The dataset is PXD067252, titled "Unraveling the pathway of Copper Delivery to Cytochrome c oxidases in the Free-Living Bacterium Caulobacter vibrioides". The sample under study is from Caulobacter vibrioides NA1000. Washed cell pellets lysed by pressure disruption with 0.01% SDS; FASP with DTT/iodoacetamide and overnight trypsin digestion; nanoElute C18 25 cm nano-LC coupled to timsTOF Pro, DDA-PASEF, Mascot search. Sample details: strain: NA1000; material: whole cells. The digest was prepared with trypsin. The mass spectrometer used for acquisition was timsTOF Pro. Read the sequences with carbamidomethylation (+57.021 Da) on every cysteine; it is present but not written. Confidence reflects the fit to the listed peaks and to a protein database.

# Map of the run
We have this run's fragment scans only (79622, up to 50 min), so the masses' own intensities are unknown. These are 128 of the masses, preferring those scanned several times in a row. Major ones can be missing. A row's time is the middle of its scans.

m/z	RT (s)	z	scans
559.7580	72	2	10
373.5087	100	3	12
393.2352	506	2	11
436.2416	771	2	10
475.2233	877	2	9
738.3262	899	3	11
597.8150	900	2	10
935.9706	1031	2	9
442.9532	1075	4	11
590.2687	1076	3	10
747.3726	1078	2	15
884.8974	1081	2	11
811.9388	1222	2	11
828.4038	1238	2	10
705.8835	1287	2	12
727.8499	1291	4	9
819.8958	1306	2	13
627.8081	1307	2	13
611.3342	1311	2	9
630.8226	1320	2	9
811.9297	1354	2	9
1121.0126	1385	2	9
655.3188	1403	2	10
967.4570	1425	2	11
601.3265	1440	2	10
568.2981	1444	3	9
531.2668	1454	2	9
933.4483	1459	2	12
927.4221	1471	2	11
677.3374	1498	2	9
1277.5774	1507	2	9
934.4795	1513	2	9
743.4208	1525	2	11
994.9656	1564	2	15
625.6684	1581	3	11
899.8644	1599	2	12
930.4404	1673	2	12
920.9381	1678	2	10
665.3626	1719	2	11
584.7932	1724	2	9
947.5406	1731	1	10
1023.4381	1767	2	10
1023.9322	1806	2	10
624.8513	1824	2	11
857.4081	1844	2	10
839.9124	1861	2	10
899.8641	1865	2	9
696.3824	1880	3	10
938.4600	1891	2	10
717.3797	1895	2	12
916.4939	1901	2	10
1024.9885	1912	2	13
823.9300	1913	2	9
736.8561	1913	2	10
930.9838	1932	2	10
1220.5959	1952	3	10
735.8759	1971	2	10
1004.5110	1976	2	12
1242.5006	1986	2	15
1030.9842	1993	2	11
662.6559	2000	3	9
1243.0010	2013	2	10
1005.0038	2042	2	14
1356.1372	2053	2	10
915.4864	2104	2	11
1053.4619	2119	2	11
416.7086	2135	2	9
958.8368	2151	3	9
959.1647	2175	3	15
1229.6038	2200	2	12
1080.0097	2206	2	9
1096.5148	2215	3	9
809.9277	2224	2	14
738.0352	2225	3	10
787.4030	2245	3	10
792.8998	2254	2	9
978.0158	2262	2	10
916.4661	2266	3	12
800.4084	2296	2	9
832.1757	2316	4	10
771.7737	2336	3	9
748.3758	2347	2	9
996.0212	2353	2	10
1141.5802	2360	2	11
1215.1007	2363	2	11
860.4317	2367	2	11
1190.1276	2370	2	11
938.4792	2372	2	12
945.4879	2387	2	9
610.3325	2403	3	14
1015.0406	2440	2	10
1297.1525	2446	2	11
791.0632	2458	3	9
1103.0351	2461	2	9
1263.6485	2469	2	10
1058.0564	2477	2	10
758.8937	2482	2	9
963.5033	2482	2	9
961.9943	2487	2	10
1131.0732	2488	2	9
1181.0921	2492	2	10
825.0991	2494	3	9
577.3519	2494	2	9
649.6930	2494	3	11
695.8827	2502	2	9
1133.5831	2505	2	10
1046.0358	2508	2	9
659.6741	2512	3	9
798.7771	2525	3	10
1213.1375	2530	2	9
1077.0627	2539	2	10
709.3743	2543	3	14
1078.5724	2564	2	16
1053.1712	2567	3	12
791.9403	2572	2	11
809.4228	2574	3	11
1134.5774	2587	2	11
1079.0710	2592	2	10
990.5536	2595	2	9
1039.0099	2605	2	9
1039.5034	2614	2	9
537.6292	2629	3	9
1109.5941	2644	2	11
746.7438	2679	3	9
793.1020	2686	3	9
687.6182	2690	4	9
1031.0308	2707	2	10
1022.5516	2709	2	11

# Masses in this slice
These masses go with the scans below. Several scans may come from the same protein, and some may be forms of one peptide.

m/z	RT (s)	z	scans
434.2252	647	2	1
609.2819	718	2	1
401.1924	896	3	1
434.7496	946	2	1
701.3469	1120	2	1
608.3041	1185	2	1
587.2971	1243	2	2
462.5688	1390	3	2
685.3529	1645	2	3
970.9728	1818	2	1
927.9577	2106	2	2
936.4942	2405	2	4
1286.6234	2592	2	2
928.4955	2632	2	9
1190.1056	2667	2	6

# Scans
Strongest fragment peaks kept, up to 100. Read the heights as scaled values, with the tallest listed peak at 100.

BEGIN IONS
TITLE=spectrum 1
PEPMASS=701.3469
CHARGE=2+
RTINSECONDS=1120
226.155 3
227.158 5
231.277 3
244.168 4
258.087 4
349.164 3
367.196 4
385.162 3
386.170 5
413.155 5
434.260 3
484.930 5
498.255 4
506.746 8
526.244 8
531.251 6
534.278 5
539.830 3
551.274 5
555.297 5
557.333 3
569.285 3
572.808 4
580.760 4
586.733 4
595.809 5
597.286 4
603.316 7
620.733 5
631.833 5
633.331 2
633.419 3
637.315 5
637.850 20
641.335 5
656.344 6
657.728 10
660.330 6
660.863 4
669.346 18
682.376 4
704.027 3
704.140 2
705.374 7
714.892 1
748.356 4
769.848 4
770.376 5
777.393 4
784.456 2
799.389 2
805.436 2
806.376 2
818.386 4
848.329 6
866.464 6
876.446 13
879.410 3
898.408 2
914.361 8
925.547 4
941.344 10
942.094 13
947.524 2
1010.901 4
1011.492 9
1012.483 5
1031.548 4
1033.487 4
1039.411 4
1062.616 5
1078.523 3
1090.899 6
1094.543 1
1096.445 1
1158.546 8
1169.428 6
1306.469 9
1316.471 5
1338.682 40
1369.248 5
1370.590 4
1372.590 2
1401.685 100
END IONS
First choice: GAM[+15.9949]HLKDELM[+15.9949]PK, 0.90
From: Argininosuccinate synthase (argG, B8GXL9)
Identified fragments: y2 (244.17), y5 (633.33), y6 (748.36), y7 (876.45), y10²⁺ (637.32), b4 (413.16), b5 (526.24), b8 (898.41), b9 (1011.49), b10 (1158.55), y2-H2O (226.16), y9-NH3²⁺ (555.30), b3-H2O (258.09), b4-CH4SO (349.16), a4 (385.16), precursor-CH4SO²⁺ (669.35), precursor (1401.69)

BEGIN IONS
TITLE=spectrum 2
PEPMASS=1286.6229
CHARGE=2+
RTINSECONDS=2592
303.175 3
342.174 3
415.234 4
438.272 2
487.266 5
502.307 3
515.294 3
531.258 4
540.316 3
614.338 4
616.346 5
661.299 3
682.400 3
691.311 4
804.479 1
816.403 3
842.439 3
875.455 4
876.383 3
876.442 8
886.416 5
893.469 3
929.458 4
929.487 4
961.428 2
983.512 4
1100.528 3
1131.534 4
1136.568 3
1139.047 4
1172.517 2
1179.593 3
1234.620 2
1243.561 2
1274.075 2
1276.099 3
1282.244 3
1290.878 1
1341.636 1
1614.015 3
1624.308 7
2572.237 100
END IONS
First choice: MVAALGASDLPDAEADAVALDCLQR, 0.90
From: FepC-type transporter protein (CCNA_01251, A0A0H3C7H8)
Identified fragments: y2 (303.18), y5 (691.31), y7 (875.46), y21²⁺ (1100.53), b7 (614.34), b9 (816.40), b10 (929.49), b14 (1341.64), precursor (2572.24)

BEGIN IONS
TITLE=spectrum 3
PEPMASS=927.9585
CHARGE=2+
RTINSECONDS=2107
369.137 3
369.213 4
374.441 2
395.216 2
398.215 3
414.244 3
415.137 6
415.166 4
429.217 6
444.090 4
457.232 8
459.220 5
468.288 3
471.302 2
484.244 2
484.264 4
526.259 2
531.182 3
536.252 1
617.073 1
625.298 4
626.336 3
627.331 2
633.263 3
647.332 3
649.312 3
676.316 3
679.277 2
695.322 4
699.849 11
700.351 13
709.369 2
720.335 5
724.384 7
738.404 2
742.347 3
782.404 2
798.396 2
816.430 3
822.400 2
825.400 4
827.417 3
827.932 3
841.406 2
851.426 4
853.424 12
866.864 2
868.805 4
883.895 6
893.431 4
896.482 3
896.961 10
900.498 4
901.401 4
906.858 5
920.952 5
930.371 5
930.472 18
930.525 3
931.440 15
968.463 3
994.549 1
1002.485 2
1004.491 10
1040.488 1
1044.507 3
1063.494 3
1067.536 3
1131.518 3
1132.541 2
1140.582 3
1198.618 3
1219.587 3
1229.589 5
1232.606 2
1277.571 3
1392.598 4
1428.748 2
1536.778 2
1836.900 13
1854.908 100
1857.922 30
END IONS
First choice: VLEDPAVEAPEFVHM[+15.9949]R, 0.90
From: Argininosuccinate synthase (argG, B8GXL9)
Identified fragments: y3 (459.22), y7 (931.44), y8 (1002.49), y9 (1131.52), y12²⁺ (699.85), b4 (457.23), b7 (724.38), b8 (853.42), y3-CH4SO (395.22), b11-H2O (1132.54), precursor (1854.91), y12²⁺ M+1 (700.35)

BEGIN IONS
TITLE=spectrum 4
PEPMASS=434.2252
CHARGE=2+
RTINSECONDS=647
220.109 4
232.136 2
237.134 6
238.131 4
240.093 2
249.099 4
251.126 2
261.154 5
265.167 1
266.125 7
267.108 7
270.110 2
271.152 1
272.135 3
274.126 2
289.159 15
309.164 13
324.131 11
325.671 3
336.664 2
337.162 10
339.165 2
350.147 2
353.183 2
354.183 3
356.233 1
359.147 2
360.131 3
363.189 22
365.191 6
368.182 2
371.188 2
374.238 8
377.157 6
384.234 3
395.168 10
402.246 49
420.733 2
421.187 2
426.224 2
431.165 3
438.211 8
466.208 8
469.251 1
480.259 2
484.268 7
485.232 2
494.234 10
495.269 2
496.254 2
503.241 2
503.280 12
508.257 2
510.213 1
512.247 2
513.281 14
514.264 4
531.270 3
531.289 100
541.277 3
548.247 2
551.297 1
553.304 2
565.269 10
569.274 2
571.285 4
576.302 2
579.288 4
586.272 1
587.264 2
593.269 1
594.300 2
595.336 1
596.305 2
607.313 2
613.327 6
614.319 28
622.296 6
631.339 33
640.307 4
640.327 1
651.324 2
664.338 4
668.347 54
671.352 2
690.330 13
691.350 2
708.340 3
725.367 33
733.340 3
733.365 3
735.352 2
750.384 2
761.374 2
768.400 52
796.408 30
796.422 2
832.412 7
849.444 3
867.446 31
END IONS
First choice: AAGHELGGR, 0.99
From: Molybdenum cofactor biosynthesis protein B (moaB, A0A0H3C3L0)
Identified fragments: y2 (232.14), y3 (289.16), y4 (402.25), y5 (531.29), y6 (668.35), y7 (725.37), y7²⁺ (363.19), y8 (796.41), b4 (337.16), b5 (466.21), b6 (579.29), y3-H2O (271.15), y3-NH3 (272.14), y4-H2O (384.23), y5-H2O (513.28), y5-NH3 (514.26), y6-NH3 (651.32), y6-H2O²⁺ (325.67), y7-NH3 (708.34), y7-H2O²⁺ (354.18), a4 (309.16), a5 (438.21), a6 (551.30), precursor (867.45), internal HE-H2O (249.10), internal AGH (266.13), internal HE (267.11), internal GHE (324.13), internal AGHE (395.17)

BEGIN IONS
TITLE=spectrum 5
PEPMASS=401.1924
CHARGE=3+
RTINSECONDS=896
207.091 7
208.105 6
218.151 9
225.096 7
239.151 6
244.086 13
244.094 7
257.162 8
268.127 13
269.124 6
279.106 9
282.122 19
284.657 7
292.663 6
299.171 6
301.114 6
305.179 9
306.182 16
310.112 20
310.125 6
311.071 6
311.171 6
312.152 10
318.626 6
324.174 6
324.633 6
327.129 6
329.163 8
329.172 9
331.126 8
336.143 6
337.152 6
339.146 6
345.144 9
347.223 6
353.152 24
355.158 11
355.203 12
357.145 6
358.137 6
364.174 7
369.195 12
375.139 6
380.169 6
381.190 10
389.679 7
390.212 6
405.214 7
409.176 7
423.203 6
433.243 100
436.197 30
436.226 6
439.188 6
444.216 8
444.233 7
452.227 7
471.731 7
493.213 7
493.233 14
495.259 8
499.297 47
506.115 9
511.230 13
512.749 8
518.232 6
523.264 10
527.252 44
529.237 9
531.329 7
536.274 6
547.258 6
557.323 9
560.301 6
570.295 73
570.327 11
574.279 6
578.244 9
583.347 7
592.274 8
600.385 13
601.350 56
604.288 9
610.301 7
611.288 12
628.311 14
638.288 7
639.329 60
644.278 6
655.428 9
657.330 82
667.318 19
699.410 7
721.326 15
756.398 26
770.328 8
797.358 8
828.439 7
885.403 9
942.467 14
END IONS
First choice: MGADAVSHGATGK, 0.99
From: Argininosuccinate synthase (argG, B8GXL9)
Identified fragments: y3 (305.18), y5 (433.24), y6 (570.30), y7 (657.33), y7²⁺ (329.17), y8 (756.40), y10 (942.47), y10²⁺ (471.73), b4 (375.14), y7-H2O (639.33), y9-H2O²⁺ (405.21), y12-NH3²⁺ (527.25), internal GAD (244.09), internal SHG (282.12), internal VSHG (381.19)

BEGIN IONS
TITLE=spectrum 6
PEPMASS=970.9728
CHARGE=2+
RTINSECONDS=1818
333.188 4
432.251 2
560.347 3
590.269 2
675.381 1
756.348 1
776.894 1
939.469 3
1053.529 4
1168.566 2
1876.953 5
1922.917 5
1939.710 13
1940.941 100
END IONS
First choice: EM[+15.9949]LQAAIDYSQDKVTGR, 0.90
From: Argininosuccinate synthase (argG, B8GXL9)
Identified fragments: y3 (333.19), y4 (432.25), y5 (560.35), y6 (675.38), y9 (1053.53), y10 (1168.57), b7-NH3 (756.35), precursor (1940.94)

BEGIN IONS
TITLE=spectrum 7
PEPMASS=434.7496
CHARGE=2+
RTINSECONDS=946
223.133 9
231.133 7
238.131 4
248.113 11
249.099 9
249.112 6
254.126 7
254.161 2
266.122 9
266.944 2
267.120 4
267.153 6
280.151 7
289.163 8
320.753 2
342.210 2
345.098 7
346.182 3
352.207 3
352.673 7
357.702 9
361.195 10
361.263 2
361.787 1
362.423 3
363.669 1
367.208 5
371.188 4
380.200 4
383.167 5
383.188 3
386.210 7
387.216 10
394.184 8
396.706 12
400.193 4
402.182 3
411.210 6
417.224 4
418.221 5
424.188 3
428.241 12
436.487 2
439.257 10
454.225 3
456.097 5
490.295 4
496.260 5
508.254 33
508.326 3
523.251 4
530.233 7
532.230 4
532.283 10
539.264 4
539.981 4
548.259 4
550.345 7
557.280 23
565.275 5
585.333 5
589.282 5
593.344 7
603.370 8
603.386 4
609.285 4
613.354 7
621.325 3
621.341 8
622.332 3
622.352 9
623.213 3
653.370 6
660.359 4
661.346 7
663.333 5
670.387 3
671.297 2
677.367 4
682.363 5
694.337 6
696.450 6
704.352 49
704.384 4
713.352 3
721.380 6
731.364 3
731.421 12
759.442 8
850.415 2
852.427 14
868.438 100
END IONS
First choice: HQIQ[+0.9840]ITK, 0.98
From: Argininosuccinate synthase (argG, B8GXL9)
Identified fragments: y4 (490.30), y5 (603.37), y6 (731.42), b2 (266.12), b4 (508.25), b5 (621.34), y2-NH3 (231.13), y6-NH3²⁺ (357.70), b2-H2O (248.11), b2-NH3 (249.10), b3-H2O (361.20), b6-H2O (704.38), a2 (238.13), a5 (593.34)

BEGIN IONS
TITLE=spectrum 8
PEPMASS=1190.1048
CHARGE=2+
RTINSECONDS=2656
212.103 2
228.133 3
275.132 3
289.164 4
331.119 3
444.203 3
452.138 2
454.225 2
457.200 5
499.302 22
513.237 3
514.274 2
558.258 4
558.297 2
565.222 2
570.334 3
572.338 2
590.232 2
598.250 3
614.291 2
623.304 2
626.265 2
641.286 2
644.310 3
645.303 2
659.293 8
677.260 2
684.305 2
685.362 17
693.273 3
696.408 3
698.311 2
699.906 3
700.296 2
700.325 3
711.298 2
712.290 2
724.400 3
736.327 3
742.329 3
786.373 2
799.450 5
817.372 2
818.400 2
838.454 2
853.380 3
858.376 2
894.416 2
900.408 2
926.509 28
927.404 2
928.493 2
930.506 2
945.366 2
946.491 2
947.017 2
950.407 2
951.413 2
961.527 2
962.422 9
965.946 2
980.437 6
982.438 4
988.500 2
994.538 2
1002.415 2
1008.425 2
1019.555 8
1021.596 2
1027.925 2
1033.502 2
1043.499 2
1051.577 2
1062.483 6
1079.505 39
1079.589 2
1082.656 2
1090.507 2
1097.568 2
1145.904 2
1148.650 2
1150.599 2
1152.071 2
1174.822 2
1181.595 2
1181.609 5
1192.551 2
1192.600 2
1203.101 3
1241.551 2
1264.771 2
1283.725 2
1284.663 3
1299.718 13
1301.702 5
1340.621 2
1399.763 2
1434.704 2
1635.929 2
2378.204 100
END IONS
First choice: none found
Part of the spectrum fits: NLNDTTSSFVPYIQIDAPINR [z=2] - b2 (228.13), y2 (289.16), y4 (499.30), y5 (570.33), y6 (685.36), y8 (926.51), b9 (980.44), b10 (1079.51)

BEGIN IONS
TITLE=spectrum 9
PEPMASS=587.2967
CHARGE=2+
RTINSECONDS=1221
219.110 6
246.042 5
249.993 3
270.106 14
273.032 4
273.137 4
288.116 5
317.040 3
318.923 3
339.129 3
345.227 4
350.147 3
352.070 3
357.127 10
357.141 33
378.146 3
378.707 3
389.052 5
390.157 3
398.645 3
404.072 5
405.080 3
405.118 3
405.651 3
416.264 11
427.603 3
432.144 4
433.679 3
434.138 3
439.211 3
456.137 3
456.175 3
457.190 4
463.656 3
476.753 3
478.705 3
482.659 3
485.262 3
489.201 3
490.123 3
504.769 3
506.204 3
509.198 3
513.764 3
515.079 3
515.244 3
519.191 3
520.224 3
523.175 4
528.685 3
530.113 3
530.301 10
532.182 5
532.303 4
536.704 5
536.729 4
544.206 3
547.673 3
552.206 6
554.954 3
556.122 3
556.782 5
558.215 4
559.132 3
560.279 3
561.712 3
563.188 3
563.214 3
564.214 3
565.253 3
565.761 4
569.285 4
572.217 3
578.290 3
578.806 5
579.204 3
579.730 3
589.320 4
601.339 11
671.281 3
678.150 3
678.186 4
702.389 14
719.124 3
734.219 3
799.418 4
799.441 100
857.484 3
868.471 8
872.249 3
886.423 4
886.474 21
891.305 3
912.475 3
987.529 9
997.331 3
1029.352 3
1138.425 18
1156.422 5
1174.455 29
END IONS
First choice: GETSPTANALGR, 0.99
From: Cupin domain transcriptional regulator (CCNA_02073, A0A0H3C8W9)
Identified fragments: y3 (345.23), y4 (416.26), y5 (530.30), y6 (601.34), y7 (702.39), y8 (799.44), y9 (886.47), y10 (987.53), b3 (288.12), y9-H2O (868.47), y10-H2O²⁺ (485.26), b3-H2O (270.11), b4-H2O (357.14), precursor-H2O²⁺ (578.29)

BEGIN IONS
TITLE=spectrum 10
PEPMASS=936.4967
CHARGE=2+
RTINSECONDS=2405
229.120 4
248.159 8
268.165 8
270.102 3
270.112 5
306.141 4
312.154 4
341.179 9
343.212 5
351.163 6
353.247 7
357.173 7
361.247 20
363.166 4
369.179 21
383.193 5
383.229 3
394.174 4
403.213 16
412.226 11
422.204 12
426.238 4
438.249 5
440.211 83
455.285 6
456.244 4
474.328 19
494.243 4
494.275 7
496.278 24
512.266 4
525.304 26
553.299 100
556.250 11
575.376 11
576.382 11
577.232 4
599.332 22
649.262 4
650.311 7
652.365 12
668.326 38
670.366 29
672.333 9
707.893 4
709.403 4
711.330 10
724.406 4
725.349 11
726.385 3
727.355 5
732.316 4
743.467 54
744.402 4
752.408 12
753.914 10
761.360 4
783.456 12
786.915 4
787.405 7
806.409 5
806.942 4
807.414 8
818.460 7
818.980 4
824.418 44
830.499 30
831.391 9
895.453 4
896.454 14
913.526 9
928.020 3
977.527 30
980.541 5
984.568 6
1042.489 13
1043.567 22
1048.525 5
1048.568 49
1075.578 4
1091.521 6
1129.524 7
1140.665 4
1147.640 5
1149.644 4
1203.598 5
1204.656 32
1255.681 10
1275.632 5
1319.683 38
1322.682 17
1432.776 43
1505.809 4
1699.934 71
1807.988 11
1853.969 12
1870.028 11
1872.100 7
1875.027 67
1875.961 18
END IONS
First choice: GDPVAIDGVAM[+15.9949]SPATLLTK, 0.99
From: Argininosuccinate synthase (argG, B8GXL9)
Identified fragments: y2 (248.16), y3 (361.25), y4 (474.33), y5 (575.38), y7 (743.47), y8 (830.50), y9 (977.53), y10 (1048.57), y11 (1147.64), y12 (1204.66), y13 (1319.68), y14 (1432.78), y15²⁺ (752.41), y17 (1699.93), b3 (270.11), b4 (369.18), b5 (440.21), b6 (553.30), b7 (668.33), b8 (725.35), b9 (824.42), b10 (895.45), b11 (1042.49), b12 (1129.52), y10-CH4SO (984.57), y12-CH4SO (1140.67), y14-H2O²⁺ (707.89), b4-H2O (351.16), b5-H2O (422.20), b7-H2O (650.31), b9-H2O (806.41), a6 (525.30), internal ID (229.12), internal PVA (268.17), internal DPV (312.15), internal DPVA (383.19), internal PATL (383.23), internal PVAID (496.28)
Probable co-eluting peptide: IIVETDCPYLAPVPMR [z=2] - y3 (403.21), b4 (455.29), y5 (599.33), y7 (783.46), b7 (831.39), y9 (1043.57), y10 (1203.60), b11 (1275.63)

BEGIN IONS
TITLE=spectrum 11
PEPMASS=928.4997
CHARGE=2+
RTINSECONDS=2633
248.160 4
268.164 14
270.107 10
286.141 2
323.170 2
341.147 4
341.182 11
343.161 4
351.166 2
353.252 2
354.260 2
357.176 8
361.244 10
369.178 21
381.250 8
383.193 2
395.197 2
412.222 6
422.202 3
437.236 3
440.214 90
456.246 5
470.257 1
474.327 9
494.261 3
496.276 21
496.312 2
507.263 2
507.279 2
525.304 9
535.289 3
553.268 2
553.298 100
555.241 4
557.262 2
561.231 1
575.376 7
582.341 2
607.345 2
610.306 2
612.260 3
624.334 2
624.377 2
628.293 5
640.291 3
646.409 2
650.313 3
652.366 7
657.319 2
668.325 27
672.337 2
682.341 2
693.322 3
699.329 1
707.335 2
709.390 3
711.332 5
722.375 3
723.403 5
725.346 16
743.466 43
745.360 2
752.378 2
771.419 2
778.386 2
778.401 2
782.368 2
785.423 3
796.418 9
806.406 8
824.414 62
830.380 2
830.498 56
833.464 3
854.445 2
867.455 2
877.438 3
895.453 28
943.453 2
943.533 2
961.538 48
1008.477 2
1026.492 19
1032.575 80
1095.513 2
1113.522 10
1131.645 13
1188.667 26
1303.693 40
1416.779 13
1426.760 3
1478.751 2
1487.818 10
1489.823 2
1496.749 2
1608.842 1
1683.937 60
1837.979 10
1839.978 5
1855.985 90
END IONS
Relative to scan 10, this peptide measures about 15.99 Da lighter. The peaks in common include that scan's b9, b10, y2, y3, y4, y5, y7 and y8. Moved by the same mass: scan 10's b11 to 1026.49, b12 to 1113.52, y9 to 961.54, y10 to 1032.58, y11 to 1131.65.
First choice: GDPVAIDGVAMSPATLLTK, 0.99
From: Argininosuccinate synthase (argG, B8GXL9)
Identified fragments: y2 (248.16), y3 (361.24), y4 (474.33), y5 (575.38), y6 (646.41), y7 (743.47), y8 (830.50), y9 (961.54), y10 (1032.58), y11 (1131.65), y12 (1188.67), y13 (1303.69), y14 (1416.78), y15 (1487.82), y17 (1683.94), b3 (270.11), b4 (369.18), b5 (440.21), b6 (553.30), b7 (668.33), b8 (725.35), b9 (824.41), b10 (895.45), b11 (1026.49), b12 (1113.52), b17 (1608.84), y9-H2O (943.53), y17-H2O²⁺ (833.46), b4-H2O (351.17), b5-H2O (422.20), b6-H2O (535.29), b7-H2O (650.31), b8-H2O (707.34), b9-H2O (806.41), b10-H2O (877.44), b11-H2O (1008.48), b12-H2O (1095.51), a4 (341.18), a5 (412.22), a6 (525.30), a9 (796.42), a10 (867.46), precursor (1855.99), internal PVA (268.16), internal IDG (286.14), internal DGVA (343.16), internal AIDG (357.18), internal PVAI (381.25), internal DPVA (383.19), internal PVAID (496.28), internal PATLL (496.31)

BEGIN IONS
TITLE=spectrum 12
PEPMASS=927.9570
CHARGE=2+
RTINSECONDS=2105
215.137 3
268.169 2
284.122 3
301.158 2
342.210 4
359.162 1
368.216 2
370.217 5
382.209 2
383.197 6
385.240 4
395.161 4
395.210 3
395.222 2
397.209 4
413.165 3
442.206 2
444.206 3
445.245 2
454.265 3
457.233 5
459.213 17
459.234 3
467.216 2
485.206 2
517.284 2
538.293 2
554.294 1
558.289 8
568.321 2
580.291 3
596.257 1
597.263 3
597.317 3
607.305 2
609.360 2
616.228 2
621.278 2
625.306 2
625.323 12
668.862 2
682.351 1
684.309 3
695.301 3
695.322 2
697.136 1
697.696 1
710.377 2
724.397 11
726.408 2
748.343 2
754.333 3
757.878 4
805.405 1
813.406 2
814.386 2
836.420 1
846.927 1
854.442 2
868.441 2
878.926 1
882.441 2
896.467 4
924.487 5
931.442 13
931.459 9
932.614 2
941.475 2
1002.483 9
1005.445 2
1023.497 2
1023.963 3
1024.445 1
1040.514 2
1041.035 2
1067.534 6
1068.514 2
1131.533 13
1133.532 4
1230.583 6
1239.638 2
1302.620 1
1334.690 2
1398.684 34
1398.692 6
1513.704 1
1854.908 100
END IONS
The same precursor as scan 3 and at about the same time. Recurring here: that scan's b4, b7, y3, y7, y8 and y9.
First choice: VLEDPAVEAPEFVHM[+15.9949]R, 0.99
From: Argininosuccinate synthase (argG, B8GXL9)
Identified fragments: y3 (459.21), y4 (558.29), y7 (931.44), y8 (1002.48), y9 (1131.53), y10 (1230.58), y12 (1398.68), y13 (1513.70), b4 (457.23), b6 (625.32), b7 (724.40), y9-CH4SO (1067.53), y12-CH4SO (1334.69), y13-H2O²⁺ (748.34), b6-H2O (607.31), precursor (1854.91), internal DPA (284.12), internal PAVE (397.21), internal EDPA (413.17)

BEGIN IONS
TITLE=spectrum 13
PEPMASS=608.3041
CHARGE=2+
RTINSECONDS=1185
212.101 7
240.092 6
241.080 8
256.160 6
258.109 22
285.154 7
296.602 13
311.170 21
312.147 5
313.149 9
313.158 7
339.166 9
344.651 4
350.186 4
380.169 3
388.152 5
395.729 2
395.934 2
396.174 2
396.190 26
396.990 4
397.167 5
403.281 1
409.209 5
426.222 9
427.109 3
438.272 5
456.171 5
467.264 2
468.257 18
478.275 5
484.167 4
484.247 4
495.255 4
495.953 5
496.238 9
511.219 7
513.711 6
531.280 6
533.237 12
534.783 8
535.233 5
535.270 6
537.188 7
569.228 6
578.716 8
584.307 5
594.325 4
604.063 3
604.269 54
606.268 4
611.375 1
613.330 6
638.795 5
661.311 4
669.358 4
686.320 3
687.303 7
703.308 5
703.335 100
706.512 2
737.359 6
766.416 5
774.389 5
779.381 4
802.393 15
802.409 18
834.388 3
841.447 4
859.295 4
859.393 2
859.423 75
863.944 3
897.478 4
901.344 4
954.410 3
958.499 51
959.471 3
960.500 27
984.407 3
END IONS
First choice: EQVGVVAQDDR, 0.99
From: Type I secretion protein CdzA, transmembrane ATPase/peptidase (cdzA, A0A0H3C646)
Identified fragments: y4 (533.24), y5 (604.27), y6 (703.34), y7 (802.41), y8 (859.42), y9 (958.50), b2 (258.11), y3-NH3 (388.15), y6-NH3 (686.32), y10-H2O²⁺ (534.78), y10-NH3²⁺ (535.27), b2-NH3 (241.08), b3-H2O (339.17), b4-H2O (396.19), b4-NH3 (397.17), b5-H2O (495.26), b5-NH3 (496.24), b6-H2O (594.33), internal QVG (285.15)

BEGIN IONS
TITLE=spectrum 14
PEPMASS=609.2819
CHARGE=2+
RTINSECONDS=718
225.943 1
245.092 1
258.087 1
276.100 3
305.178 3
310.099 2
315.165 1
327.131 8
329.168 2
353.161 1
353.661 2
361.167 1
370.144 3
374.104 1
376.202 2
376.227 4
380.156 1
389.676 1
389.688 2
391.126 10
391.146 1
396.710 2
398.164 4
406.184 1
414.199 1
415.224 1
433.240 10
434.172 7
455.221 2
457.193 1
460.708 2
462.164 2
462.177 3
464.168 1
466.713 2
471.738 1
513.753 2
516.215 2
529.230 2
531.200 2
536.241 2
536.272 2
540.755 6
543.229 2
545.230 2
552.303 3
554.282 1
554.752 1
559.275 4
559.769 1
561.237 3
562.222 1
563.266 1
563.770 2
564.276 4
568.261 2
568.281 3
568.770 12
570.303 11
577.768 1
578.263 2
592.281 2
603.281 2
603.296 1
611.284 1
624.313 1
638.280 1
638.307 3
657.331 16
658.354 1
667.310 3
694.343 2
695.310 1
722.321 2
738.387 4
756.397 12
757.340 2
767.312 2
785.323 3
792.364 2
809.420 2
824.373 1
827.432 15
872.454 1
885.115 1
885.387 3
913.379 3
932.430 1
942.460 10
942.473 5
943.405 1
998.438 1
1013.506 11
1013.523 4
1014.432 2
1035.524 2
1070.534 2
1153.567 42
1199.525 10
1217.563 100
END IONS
Against scan 5, the neutral mass is about 15.99 Da heavier. Shared peaks include that scan's y3, y5, y6, y7, y7²⁺, y8, y10 and y10²⁺. Moved by the same mass: that scan's b4 to 391.13.
First choice: M[+15.9949]GADAVSHGATGK, 0.99
From: Argininosuccinate synthase (argG, B8GXL9)
Identified fragments: y3 (305.18), y5 (433.24), y6 (570.30), y7 (657.33), y7²⁺ (329.17), y8 (756.40), y9 (827.43), y10 (942.46), y10²⁺ (471.74), y11 (1013.51), y12 (1070.53), b3 (276.10), b4 (391.13), b5 (462.16), b6 (561.24), b8 (785.32), b10 (913.38), b10²⁺ (457.19), b11 (1014.43), y5-H2O (415.22), y8-H2O (738.39), y9-H2O (809.42), b3-H2O (258.09), b4-CH4SO (327.13), b5-CH4SO (398.16), b6-H2O (543.23), b8-H2O (767.31), a5 (434.17), a10 (885.39), precursor (1217.56)

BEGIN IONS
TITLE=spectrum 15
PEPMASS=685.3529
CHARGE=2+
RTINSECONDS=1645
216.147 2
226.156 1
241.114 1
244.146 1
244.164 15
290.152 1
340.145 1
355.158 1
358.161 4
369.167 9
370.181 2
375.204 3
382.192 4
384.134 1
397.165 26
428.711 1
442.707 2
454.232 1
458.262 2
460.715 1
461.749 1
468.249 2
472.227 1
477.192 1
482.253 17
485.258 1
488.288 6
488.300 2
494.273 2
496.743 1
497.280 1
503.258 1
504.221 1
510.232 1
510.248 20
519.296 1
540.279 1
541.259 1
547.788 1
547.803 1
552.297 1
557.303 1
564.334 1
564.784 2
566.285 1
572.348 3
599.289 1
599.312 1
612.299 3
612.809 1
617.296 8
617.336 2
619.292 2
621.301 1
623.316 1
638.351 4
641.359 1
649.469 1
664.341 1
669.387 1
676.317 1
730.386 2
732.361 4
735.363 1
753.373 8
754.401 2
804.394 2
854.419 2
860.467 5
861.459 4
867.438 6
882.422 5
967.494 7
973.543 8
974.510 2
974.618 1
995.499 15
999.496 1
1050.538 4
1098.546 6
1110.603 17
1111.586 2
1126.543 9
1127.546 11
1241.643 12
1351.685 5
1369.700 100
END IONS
First choice: GAMHLKDELMPK, 0.99
From: Argininosuccinate synthase (argG, B8GXL9)
Identified fragments: y2 (244.16), y3 (375.20), y4 (488.29), y5 (617.34), y6 (732.36), y7 (860.47), y8 (973.54), y9 (1110.60), y10 (1241.64), b4 (397.17), b5 (510.25), b6 (638.35), b7 (753.37), b8 (882.42), b9 (995.50), b10 (1126.54), b11²⁺ (612.30), y2-H2O (226.16), y5-H2O (599.31), y10-NH3²⁺ (612.81), b7-H2O (735.36), a5 (482.25), a8 (854.42), a10 (1098.55), precursor (1369.70), internal AMH (340.15), internal DEL (358.16), internal MHL (382.19), internal HLKD (494.27), b10 M+1 (1127.55)

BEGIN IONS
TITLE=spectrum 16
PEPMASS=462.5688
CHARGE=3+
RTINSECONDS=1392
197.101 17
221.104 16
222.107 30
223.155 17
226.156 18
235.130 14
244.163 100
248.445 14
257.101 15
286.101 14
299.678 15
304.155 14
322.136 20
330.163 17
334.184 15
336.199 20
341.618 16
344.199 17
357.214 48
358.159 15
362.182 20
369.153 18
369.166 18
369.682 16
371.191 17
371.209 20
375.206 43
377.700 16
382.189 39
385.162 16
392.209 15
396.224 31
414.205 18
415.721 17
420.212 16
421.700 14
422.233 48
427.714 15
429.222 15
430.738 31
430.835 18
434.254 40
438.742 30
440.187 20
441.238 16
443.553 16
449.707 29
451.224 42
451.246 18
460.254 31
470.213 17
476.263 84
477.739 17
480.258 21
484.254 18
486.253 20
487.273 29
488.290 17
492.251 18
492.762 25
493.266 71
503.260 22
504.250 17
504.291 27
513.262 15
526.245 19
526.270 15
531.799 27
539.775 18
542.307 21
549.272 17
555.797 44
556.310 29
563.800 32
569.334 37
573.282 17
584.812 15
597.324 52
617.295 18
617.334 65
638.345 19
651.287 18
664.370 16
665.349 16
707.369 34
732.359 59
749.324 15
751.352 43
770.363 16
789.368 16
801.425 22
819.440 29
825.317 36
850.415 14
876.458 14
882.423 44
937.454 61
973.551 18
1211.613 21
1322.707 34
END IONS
Compared with scan 1, this peptide measures about 15.99 Da lighter. The peaks in common include scan 1's b5 and y2. Moved by the same mass: scan 1's y5 to 617.33, y6 to 732.36.
First choice: GAM[+15.9949]HLKDELMPK, 0.99
From: Argininosuccinate synthase (argG, B8GXL9)
Identified fragments: y2 (244.16), y3 (375.21), y4 (488.29), y5 (617.33), y6 (732.36), y8 (973.55), y8²⁺ (487.27), y9²⁺ (555.80), b5 (526.25), b8²⁺ (449.71), y2-H2O (226.16), b7-H2O (751.35), precursor-CH4SO³⁺ (441.24)

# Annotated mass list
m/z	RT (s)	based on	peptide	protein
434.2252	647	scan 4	AAGHELGGR	moaB
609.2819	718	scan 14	M[+15.9949]GADAVSHGATGK	argG
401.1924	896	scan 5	MGADAVSHGATGK	argG
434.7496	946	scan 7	HQIQ[+0.9840]ITK	argG
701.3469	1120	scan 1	GAM[+15.9949]HLKDELM[+15.9949]PK	argG
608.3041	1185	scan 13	EQVGVVAQDDR	cdzA
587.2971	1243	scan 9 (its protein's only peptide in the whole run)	GETSPTANALGR	Cupin domain transcriptional regulator (A0A0H3C8W9) (rests on one peptide)
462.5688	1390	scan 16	GAM[+15.9949]HLKDELMPK	argG
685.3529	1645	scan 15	GAMHLKDELMPK	argG
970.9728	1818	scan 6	EM[+15.9949]LQAAIDYSQDKVTGR	argG
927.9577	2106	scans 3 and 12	VLEDPAVEAPEFVHM[+15.9949]R	argG
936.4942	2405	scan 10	GDPVAIDGVAM[+15.9949]SPATLLTK	argG
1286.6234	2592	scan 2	MVAALGASDLPDAEADAVALDCLQR	FepC-type transporter protein (A0A0H3C7H8)
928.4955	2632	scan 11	GDPVAIDGVAMSPATLLTK	argG
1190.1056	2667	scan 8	unknown	-

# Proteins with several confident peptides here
- Scans 1, 3, 5, 6, 7, 10, 11, 12, 14, 15 and 16: 6 peptides of Argininosuccinate synthase (argG, B8GXL9). These scans cover residues 114-126, 168-174, 197-212, 233-251, 303-314 and 330-346 of its 408 residues.